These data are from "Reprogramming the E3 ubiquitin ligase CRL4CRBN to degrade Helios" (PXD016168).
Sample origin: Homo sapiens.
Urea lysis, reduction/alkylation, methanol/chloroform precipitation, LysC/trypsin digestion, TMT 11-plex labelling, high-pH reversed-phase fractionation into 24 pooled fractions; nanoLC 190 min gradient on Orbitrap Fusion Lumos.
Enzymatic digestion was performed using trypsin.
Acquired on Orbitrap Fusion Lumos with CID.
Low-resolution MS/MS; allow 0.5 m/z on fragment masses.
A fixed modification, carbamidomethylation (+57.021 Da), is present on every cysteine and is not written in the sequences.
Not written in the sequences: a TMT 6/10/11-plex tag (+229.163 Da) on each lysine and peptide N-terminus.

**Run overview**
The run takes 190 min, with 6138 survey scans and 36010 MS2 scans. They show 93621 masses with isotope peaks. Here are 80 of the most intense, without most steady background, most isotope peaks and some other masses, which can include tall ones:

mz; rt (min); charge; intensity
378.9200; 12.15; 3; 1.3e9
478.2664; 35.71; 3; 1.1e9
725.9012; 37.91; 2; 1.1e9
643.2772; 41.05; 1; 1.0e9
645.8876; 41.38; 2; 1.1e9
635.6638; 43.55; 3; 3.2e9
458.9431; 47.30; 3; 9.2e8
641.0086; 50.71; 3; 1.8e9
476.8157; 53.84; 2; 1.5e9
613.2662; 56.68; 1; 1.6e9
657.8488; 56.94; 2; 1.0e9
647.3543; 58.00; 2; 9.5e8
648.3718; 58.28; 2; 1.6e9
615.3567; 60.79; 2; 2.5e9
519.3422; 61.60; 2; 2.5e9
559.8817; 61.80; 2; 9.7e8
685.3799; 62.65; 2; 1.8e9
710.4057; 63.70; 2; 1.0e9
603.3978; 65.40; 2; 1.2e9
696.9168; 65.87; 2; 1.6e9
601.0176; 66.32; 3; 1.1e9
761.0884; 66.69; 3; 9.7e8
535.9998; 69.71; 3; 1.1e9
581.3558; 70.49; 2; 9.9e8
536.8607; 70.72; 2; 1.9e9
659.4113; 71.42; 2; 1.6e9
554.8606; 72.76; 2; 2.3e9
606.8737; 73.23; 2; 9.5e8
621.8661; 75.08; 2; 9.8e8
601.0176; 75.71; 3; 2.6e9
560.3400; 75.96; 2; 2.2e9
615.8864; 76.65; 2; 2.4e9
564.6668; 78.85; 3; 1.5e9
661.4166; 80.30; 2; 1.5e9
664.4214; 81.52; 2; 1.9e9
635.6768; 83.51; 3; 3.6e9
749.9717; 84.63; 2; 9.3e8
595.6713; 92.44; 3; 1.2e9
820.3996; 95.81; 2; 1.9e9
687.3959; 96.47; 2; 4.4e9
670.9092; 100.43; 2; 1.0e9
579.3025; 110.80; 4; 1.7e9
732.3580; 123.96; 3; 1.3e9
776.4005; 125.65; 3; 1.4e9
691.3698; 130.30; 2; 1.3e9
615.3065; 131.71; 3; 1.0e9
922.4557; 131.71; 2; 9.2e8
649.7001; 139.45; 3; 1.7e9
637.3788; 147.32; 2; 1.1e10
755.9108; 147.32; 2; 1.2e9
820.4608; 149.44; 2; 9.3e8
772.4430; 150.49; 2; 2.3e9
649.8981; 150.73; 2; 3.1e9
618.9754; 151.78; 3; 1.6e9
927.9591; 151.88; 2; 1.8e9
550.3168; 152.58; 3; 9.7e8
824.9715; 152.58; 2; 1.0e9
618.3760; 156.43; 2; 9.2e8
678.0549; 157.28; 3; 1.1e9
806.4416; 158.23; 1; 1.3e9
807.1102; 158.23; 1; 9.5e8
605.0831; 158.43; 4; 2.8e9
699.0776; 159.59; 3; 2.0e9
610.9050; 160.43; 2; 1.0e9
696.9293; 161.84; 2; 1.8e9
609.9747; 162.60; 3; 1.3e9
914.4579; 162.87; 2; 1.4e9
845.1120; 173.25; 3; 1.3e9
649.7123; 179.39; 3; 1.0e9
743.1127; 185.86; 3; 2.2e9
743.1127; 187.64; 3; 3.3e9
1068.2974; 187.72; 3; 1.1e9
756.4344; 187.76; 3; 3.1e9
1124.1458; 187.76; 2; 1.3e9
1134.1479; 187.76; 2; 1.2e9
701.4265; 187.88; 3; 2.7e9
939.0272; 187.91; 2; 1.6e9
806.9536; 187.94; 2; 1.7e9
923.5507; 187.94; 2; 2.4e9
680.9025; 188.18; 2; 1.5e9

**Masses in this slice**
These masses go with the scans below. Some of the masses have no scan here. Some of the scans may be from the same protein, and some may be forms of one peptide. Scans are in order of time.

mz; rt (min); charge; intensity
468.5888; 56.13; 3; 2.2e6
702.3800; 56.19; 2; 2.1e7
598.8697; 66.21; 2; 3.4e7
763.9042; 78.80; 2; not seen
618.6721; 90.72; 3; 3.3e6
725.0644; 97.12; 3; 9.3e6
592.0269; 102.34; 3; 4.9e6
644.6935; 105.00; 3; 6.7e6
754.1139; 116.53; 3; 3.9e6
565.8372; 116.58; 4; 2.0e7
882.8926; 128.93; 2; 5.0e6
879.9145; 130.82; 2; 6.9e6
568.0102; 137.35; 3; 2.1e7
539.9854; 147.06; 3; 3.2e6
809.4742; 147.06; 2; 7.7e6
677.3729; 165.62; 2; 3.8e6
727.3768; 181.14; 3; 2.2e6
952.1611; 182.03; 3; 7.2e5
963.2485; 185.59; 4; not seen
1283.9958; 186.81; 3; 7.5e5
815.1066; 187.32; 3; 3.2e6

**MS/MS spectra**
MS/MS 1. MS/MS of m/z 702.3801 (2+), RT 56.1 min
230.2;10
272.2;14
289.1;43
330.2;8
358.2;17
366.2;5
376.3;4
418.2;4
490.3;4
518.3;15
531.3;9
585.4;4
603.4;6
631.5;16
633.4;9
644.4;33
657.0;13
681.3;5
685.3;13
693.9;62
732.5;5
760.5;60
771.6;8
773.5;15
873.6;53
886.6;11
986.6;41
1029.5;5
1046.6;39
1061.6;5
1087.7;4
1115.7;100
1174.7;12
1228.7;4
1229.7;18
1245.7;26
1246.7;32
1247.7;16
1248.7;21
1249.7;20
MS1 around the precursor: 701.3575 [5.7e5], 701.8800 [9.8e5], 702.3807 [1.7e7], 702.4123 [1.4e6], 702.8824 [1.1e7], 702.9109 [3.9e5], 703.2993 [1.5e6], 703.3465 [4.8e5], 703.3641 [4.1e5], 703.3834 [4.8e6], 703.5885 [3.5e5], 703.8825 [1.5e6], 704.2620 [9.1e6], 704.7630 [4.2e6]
Interpreted peaks: 1115.7 [b7], 693.9 [parent-H2O 2+], 760.5 [b4], 873.6 [b5], 289.1 [y2], 986.6 [b6], 1046.6 [y8], 644.4 [y5], 1229.7 [b8], 358.2 [b1], 631.5 [b3], 773.5 [y6], 518.3 [b2], 272.2 [y2-NH3], 886.6 [y7], 531.3 [y4], 330.2 [a1], 603.4 [a3], 1029.5 [y8-NH3], 732.5 [a4], 1087.7 [a7], 490.3 [a2], 418.2 [y3]
Call: QCIEIIENR
Posterior probability: 99%
Protein: GA-binding protein subunit beta-1 (GABPB1, Q06547)

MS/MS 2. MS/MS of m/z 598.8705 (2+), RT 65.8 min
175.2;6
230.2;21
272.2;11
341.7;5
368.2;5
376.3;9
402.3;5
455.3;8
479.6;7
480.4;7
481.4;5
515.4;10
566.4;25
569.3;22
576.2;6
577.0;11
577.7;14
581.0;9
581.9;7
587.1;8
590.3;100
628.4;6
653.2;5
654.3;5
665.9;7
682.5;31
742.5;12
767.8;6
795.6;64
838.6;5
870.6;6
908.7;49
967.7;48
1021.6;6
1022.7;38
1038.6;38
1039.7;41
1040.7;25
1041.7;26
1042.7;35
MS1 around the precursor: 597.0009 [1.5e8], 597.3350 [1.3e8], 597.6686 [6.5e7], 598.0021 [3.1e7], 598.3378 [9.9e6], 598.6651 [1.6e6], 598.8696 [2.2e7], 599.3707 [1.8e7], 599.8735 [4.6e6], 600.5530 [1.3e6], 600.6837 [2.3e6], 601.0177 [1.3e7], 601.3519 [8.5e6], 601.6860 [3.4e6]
Interpreted peaks: 590.3 [parent-H2O 2+], 795.6 [b5], 908.7 [b6], 1022.7 [b7], 682.5 [b4], 569.3 [b3], 742.5 [y6], 272.2 [y2-NH3], 515.4 [y4], 455.3 [b2], 628.4 [y5], 175.2 [y1], 870.6 [y7], 402.3 [y3]
Call: PQNLLINR
Posterior probability: 99%
Protein: Cyclin-dependent kinase 5 (CDK5, Q00535)

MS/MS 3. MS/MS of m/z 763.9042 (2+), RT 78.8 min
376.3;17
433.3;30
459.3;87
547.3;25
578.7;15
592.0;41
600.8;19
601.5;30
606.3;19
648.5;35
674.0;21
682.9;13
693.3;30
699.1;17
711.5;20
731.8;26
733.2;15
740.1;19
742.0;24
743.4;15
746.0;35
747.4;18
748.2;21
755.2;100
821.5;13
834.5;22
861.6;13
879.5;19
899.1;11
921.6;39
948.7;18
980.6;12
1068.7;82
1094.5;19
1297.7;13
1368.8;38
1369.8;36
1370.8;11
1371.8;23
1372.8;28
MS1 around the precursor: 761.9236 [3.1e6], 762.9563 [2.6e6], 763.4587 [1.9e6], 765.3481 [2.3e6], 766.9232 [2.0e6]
Interpreted peaks: 755.2 [parent-H2O 2+], 459.3 [b2], 1068.7 [y7], 921.6 [y6], 648.5 [y4], 693.3 [b4], 433.3 [y2], 547.3 [y3], 834.5 [y5], 879.5 [b5], 606.3 [b3], 1094.5 [b7], 376.3 [y1], 980.6 [b6]
Call: NDFSWTNGK
Posterior probability: 99%
Protein: ATPase family AAA domain-containing protein 5 (ATAD5, Q96QE3)

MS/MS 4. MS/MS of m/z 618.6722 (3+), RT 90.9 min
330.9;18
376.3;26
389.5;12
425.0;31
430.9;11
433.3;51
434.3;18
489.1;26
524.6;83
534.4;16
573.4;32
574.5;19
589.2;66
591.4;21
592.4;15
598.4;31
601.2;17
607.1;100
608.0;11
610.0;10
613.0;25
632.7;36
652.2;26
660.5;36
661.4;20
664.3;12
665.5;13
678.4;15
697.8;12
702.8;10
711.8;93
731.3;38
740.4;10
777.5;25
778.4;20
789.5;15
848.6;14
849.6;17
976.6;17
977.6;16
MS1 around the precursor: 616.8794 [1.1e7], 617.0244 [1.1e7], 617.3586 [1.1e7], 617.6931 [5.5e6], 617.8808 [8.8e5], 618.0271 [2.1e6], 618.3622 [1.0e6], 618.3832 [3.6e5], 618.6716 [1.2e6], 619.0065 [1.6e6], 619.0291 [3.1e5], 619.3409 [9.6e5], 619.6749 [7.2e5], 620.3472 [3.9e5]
Interpreted peaks: 711.8 [b12 2+], 524.6 [b8 2+], 589.2 [b9 2+], 433.3 [y2], 632.7 [b10 2+], 376.3 [y1], 613.0 [parent-H2O 3+], 777.5 [b5], 591.4 [y4], 434.3 [y2 isotope], 534.4 [y3], 789.5 [y6-NH3], 678.4 [y5], 848.6 [b6], 664.3 [b4]
Call: GYDVIAQ[Deamidated]AQSGTGK
Posterior probability: 65%
Close rivals: GYDVIAQAQ[Deamidated]SGTGK [20%]
Protein: Eukaryotic initiation factor 4A-I (EIF4A1, P60842) (or a close relative)

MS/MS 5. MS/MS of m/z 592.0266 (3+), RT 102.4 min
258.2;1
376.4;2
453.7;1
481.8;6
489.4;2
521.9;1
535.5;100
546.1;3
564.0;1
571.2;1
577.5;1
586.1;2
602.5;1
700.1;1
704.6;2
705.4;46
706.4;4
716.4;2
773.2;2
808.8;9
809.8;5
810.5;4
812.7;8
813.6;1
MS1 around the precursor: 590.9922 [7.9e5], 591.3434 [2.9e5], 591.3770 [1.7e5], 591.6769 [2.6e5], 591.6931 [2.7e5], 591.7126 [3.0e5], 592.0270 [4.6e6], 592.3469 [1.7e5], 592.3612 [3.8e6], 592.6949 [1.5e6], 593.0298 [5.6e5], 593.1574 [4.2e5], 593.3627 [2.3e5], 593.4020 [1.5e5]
Interpreted peaks: 535.5 [y7 2+], 705.4 [b4], 812.7 [y5], 481.8 [b6 2+], 706.4 [b4 isotope], 489.4 [y2], 716.4 [y10 2+], 813.6 [y5 isotope]
Call: LSCDTRPLILK
Posterior probability: 99%
Protein: Focadhesin (FOCAD, Q5VW36)

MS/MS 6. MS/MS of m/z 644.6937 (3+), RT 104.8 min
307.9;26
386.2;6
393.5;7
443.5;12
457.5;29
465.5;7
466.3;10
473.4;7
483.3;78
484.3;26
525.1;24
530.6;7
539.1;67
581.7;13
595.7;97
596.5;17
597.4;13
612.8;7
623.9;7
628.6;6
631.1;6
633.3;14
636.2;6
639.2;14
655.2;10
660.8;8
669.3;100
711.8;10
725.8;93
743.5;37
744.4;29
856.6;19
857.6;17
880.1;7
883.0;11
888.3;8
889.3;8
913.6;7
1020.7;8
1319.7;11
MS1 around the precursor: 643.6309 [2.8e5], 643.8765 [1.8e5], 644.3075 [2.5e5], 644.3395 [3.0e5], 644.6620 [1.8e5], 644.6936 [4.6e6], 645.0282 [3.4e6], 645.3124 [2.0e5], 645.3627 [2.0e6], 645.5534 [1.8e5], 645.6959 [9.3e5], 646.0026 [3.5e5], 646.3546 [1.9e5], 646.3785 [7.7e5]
Interpreted peaks: 669.3 [b9 2+], 595.7 [b8 2+], 725.8 [b10 2+], 483.3 [y4], 539.1 [b7 2+], 743.5 [y6], 457.5 [b6 2+], 307.9 [b3 2+], 484.3 [y4 isotope], 856.6 [y7], 1319.7 [b9-NH3], 466.3 [y4-NH3], 913.6 [b6], 393.5 [b5 2+]
Call: RLDGNQYLFLPPNR
Posterior probability: 99%
Protein: NAD-dependent protein deacetylase sirtuin-1 (SIRT1, Q96EB6)

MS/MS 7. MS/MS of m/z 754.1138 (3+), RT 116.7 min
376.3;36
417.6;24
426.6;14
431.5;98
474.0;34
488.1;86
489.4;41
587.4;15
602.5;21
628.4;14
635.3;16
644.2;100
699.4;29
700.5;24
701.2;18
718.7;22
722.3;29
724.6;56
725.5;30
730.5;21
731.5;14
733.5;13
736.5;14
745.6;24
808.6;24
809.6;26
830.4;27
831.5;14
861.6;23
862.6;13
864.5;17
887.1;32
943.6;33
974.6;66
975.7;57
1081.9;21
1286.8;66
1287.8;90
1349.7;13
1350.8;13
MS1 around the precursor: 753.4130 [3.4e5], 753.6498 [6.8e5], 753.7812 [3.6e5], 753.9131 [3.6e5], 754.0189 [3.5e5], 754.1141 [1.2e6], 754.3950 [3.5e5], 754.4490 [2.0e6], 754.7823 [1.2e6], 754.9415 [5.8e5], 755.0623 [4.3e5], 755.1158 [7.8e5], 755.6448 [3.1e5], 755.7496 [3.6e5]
Interpreted peaks: 644.2 [y9 2+], 431.5 [b5 2+], 488.1 [b6 2+], 974.6 [b6], 1286.8 [y9], 724.6 [b4], 489.4 [y2], 376.3 [y1], 725.5 [b4 isotope], 830.4 [b12 2+], 861.6 [b5], 602.5 [y3], 730.5 [y4], 587.4 [b3], 862.6 [b5 isotope]
Call: ILMHHIPEQTTQLLK
Posterior probability: 99%
Protein: Vacuolar protein sorting-associated protein 11 homolog (VPS11, Q9H270)

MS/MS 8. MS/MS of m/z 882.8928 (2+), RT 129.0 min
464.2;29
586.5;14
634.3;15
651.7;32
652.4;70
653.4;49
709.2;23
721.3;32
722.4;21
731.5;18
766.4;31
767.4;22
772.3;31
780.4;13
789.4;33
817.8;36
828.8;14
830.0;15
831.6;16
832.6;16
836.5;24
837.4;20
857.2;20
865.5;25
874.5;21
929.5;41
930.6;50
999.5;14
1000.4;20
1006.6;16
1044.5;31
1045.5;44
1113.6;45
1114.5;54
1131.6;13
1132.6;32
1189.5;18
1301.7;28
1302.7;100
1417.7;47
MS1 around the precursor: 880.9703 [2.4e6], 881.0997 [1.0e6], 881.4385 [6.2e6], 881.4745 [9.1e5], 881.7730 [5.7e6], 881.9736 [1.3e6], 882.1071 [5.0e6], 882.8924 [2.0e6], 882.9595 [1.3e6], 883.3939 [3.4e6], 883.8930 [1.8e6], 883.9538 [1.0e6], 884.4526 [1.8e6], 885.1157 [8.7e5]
Interpreted peaks: 652.4 [b3], 1114.5 [b7-NH3], 1113.6 [y10], 929.5 [b5], 721.3 [y7], 766.4 [b4], 1044.5 [b6], 464.2 [y4], 1301.7 [b9], 836.5 [y8], 634.3 [y6], 999.5 [y9], 1131.6 [b7]
Call: CYVNYDSGLDCGI
Posterior probability: 99%
Protein: EEF1A lysine methyltransferase 1 (EEF1AKMT1, Q8WVE0)

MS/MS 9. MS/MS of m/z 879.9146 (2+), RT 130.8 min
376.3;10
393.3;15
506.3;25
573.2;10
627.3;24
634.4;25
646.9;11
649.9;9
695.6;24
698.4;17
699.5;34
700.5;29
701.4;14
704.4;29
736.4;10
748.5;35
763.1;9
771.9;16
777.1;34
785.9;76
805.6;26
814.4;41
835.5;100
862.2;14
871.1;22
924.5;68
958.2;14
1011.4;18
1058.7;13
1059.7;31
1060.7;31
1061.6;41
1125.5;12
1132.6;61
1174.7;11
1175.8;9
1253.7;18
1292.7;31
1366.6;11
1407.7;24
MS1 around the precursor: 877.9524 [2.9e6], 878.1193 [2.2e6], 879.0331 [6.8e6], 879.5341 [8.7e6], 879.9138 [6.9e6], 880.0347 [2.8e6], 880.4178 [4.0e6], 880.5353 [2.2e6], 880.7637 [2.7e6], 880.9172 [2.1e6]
Interpreted peaks: 835.5 [b5], 924.5 [y8], 1132.6 [b8], 1061.6 [b7], 748.5 [b4], 1292.7 [b9], 634.4 [b3], 506.3 [b2], 1407.7 [b10], 627.3 [y5], 871.1 [parent-H2O 2+], 1253.7 [y11], 1011.4 [y9], 698.4 [y6], 393.3 [b1], 1125.5 [y10], 1366.6 [y12]
Call: YLQNSPEACDYGL
Posterior probability: 99%
Protein: Glutathione S-transferase omega-1 (GSTO1, P78417)

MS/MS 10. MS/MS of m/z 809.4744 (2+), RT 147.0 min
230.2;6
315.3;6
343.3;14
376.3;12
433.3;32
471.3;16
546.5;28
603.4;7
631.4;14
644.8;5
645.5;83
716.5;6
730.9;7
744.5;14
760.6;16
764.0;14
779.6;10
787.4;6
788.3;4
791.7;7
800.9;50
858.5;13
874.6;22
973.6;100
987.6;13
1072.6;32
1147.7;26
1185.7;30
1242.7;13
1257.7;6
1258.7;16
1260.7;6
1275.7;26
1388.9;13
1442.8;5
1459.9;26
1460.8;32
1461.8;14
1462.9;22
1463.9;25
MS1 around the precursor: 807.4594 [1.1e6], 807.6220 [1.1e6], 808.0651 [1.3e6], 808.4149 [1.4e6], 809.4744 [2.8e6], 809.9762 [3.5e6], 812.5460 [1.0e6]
Interpreted peaks: 973.6 [b6], 645.5 [y4], 800.9 [parent-H2O 2+], 1072.6 [b7], 433.3 [y2], 1185.7 [b8], 546.5 [y3], 1275.7 [y9], 1147.7 [y8], 874.6 [y6], 471.3 [b2], 1258.7 [y9-NH3], 760.6 [y5], 744.5 [b4], 343.3 [b1], 631.4 [b3], 858.5 [b5], 987.6 [y7], 1242.7 [b9], 376.3 [y1], 603.4 [a3], 315.3 [a1], 716.5 [a4], 1257.7 [y9-H2O]
Call: LQCLNDVLGK
Posterior probability: 99%
Protein: ATPase family AAA domain-containing protein 5 (ATAD5, Q96QE3)

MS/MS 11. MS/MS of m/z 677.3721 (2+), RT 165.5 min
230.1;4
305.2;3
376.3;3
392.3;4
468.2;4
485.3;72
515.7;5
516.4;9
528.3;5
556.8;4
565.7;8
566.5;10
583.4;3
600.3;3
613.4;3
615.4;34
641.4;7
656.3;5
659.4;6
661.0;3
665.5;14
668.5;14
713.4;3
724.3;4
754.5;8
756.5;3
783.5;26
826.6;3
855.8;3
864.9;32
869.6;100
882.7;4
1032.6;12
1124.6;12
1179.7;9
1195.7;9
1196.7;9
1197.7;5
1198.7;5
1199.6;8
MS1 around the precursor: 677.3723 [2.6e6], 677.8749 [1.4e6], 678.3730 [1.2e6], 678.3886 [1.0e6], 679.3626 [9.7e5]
Interpreted peaks: 869.6 [b6], 485.3 [y3], 668.5 [parent-H2O 2+], 1032.6 [b7], 1179.7 [b8], 754.5 [b5], 641.4 [b4], 528.3 [b3], 468.2 [y3-NH3], 613.4 [a4], 713.4 [y5], 583.4 [y4-NH3], 826.6 [y6], 600.3 [y4], 305.2 [y2-NH3]
Call: PSNILDYFR
Posterior probability: 99%
Protein: ATPase family AAA domain-containing protein 5 (ATAD5, Q96QE3)

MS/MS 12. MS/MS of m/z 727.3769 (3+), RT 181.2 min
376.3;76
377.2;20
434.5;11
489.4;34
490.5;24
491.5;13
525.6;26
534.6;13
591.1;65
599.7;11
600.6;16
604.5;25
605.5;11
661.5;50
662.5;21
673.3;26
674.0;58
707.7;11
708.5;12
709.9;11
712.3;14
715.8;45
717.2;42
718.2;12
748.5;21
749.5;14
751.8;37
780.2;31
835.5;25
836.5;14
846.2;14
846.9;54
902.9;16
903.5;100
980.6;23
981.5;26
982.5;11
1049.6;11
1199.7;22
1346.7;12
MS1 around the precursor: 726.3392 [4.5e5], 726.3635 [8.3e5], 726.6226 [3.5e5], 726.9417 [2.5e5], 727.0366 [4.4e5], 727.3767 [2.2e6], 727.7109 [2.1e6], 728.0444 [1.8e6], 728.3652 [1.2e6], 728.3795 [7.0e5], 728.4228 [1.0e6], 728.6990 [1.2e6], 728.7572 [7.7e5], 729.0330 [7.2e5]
Interpreted peaks: 376.3 [y1], 591.1 [b8-H2O 2+], 661.5 [y4], 717.2 [b10 2+], 489.4 [y2], 780.2 [b12-H2O 2+], 673.3 [b9 2+], 604.5 [y3], 835.5 [y6], 980.6 [b6], 748.5 [y5], 662.5 [y4 isotope], 902.9 [b14 2+ or y14 2+], 836.5 [y6 isotope], 534.6 [b7 2+], 599.7 [b8 2+], 605.5 [y3 isotope], 1049.6 [b7-H2O]
Call: M[Oxidation]VNNYISMFSSGDLK
Posterior probability: 98%
Protein: Dedicator of cytokinesis protein 10 (DOCK10, Q96BY6)

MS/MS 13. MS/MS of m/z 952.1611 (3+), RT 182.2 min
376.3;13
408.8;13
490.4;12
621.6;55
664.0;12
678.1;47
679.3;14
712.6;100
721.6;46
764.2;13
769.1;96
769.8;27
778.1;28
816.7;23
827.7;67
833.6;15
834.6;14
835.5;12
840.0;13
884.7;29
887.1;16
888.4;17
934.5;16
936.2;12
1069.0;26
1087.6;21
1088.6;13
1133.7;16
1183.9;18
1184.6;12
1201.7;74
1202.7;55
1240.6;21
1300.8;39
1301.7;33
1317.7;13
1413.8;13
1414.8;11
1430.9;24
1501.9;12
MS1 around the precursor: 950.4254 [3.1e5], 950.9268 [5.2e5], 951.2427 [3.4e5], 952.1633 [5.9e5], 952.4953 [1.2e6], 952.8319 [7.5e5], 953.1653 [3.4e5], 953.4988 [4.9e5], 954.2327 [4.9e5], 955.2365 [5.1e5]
Interpreted peaks: 712.6 [b10-H2O 2+], 769.1 [b11-H2O 2+], 1201.7 [y9], 827.7 [b12 2+], 621.6 [b8 2+], 1202.7 [y9 isotope], 678.1 [b9 2+], 721.6 [b10 2+], 1300.8 [y10], 1301.7 [y10 isotope], 884.7 [b13 2+], 778.1 [b11 2+], 1069.0 [b17 2+], 1087.6 [y8], 1240.6 [b20 2+], 1183.9 [b19 2+], 834.6 [y5], 408.8 [b5 2+], 376.3 [y1], 1413.8 [y11], 1184.6 [y9-NH3], 490.4 [b6 2+], 1414.8 [y11 isotope]
Call: SQYAHYFDLSLVNN[Ammonia-loss]GVDETLK
Posterior probability: 65%
Close rivals: SQYAHYFDLSLVN[Ammonia-loss]NGVDETLK [5%]
Protein: 55 kDa erythrocyte membrane protein (MPP1, Q00013), if the peptide is right

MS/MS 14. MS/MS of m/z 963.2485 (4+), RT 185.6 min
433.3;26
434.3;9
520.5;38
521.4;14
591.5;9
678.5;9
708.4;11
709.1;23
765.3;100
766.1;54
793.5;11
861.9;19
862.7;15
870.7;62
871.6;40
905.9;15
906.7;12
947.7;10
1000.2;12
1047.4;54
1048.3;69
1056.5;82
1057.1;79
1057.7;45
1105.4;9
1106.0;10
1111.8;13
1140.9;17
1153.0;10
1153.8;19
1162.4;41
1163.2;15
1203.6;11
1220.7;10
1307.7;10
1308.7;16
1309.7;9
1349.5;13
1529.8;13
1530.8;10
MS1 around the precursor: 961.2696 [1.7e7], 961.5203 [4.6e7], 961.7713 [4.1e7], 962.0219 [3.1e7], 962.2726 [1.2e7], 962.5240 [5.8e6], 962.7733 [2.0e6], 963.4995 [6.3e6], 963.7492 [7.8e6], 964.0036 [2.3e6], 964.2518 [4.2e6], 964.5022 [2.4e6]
Interpreted peaks: 765.3 [b11 2+], 1056.5 [y18 2+ or b17 2+], 520.5 [y3], 433.3 [y2], 905.9 [b14 2+], 521.4 [y3 isotope], 793.5 [y6], 708.4 [b10 2+], 678.5 [y5], 591.5 [y4], 434.3 [y2 isotope]
Call: HDQIASQEYNIPIATSLPPNYLSFQDSASGK
Posterior probability: 90%
Protein: Dedicator of cytokinesis protein 10 (DOCK10, Q96BY6)

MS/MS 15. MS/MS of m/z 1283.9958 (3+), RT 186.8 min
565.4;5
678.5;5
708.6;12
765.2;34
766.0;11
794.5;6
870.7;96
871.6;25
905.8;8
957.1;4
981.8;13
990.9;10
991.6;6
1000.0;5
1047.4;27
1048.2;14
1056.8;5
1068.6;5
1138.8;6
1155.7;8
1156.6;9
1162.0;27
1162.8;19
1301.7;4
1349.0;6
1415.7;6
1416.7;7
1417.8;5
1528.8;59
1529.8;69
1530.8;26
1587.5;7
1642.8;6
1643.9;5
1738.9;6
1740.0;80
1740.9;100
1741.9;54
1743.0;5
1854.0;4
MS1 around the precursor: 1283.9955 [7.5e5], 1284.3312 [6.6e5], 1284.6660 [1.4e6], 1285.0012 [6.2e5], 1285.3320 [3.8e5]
The same neutral mass as scan 14, at another charge. The peaks in common include that scan's b10 2+, b11 2+, b14 2+ and y5.
Interpreted peaks: 1740.9 [y14 isotope], 870.7 [y14 2+], 1740.0 [y14], 1528.8 [b11 or y26 2+], 765.2 [b11 2+], 1162.0 [y20 2+], 708.6 [b10 2+], 990.9 [b16-H2O 2+], 905.8 [b14 2+], 1155.7 [y9], 794.5 [b5], 1642.8 [y13], 1415.7 [b10], 1738.9 [b13], 991.6 [b7-H2O], 678.5 [y5], 1643.9 [y13 isotope], 1056.8 [y18 2+], 1068.6 [y8], 1301.7 [b9]
Call: HDQIASQEYNIPIATSLPPNYLSFQDSASGK
Posterior probability: 90%
Protein: Dedicator of cytokinesis protein 10 (DOCK10, Q96BY6)

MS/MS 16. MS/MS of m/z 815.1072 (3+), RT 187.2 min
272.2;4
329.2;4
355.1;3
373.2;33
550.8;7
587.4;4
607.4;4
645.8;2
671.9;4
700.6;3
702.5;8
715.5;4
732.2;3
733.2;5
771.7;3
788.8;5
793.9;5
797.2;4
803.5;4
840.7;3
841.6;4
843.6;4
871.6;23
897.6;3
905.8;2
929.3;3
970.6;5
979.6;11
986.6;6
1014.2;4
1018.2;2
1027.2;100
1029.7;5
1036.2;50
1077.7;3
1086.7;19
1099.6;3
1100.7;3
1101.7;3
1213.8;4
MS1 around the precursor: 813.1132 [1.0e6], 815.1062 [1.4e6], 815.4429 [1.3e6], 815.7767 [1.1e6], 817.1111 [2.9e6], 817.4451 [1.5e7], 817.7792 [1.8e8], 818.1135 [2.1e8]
Interpreted peaks: 1027.2 [b18-H2O 2+], 1036.2 [b18 2+], 373.2 [y3], 871.6 [b15 2+], 1086.7 [b19 2+], 979.6 [b17 2+], 702.5 [y6], 986.6 [y9], 970.6 [b17-H2O 2+], 1029.7 [b8], 272.2 [y2], 587.4 [y5], 843.6 [b6], 715.5 [b4], 671.9 [b11 2+], 1213.8 [b10], 1077.7 [b19-H2O 2+], 355.1 [y3-H2O]
Call: QMLLGASVALEN[Deamidated]GNIDTITPR
Posterior probability: 95%
Protein: Dedicator of cytokinesis protein 10 (DOCK10, Q96BY6)

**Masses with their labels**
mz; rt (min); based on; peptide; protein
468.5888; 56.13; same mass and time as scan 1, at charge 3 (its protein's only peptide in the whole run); QCIEIIENR; GABPB1 (rests on one peptide)
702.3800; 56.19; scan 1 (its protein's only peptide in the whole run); QCIEIIENR; GABPB1 (rests on one peptide)
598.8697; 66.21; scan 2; PQNLLINR; CDK5
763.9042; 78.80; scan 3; NDFSWTNGK; ATAD5
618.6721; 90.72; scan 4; GYDVIAQ[Deamidated]AQSGTGK (site uncertain); EIF4A1 (or a close relative)
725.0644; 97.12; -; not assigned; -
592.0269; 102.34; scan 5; LSCDTRPLILK; FOCAD
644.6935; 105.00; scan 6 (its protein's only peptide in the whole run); RLDGNQYLFLPPNR; SIRT1 (rests on one peptide)
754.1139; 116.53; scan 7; ILMHHIPEQTTQLLK; VPS11
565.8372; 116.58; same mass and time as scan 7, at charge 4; ILMHHIPEQTTQLLK; VPS11
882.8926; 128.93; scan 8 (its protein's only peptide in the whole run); CYVNYDSGLDCGI; EEF1AKMT1 (rests on one peptide)
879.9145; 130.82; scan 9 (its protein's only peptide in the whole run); YLQNSPEACDYGL; GSTO1 (rests on one peptide)
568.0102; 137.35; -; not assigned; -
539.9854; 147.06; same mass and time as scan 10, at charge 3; LQCLNDVLGK; ATAD5
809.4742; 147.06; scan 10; LQCLNDVLGK; ATAD5
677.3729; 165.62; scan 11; PSNILDYFR; ATAD5
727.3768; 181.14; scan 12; M[Oxidation]VNNYISMFSSGDLK; DOCK10
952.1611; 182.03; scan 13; SQYAHYFDLSLVNN[Ammonia-loss]GVDETLK (uncertain); MPP1, if the peptide is right
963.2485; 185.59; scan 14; HDQIASQEYNIPIATSLPPNYLSFQDSASGK; DOCK10
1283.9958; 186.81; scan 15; HDQIASQEYNIPIATSLPPNYLSFQDSASGK; DOCK10
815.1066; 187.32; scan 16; QMLLGASVALEN[Deamidated]GNIDTITPR; DOCK10

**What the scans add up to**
- Scans 3, 10 and 11: 3 peptides of ATPase family AAA domain-containing protein 5 (ATAD5, Q96QE3). These scans cover residues 59-67, 770-779 and 1675-1683 of its 1844 residues.
- Scans 12, 14, 15 and 16: 3 peptides of Dedicator of cytokinesis protein 10 (DOCK10, Q96BY6). These scans cover residues 453-473, 797-827 and 1075-1089 of its 2186 residues.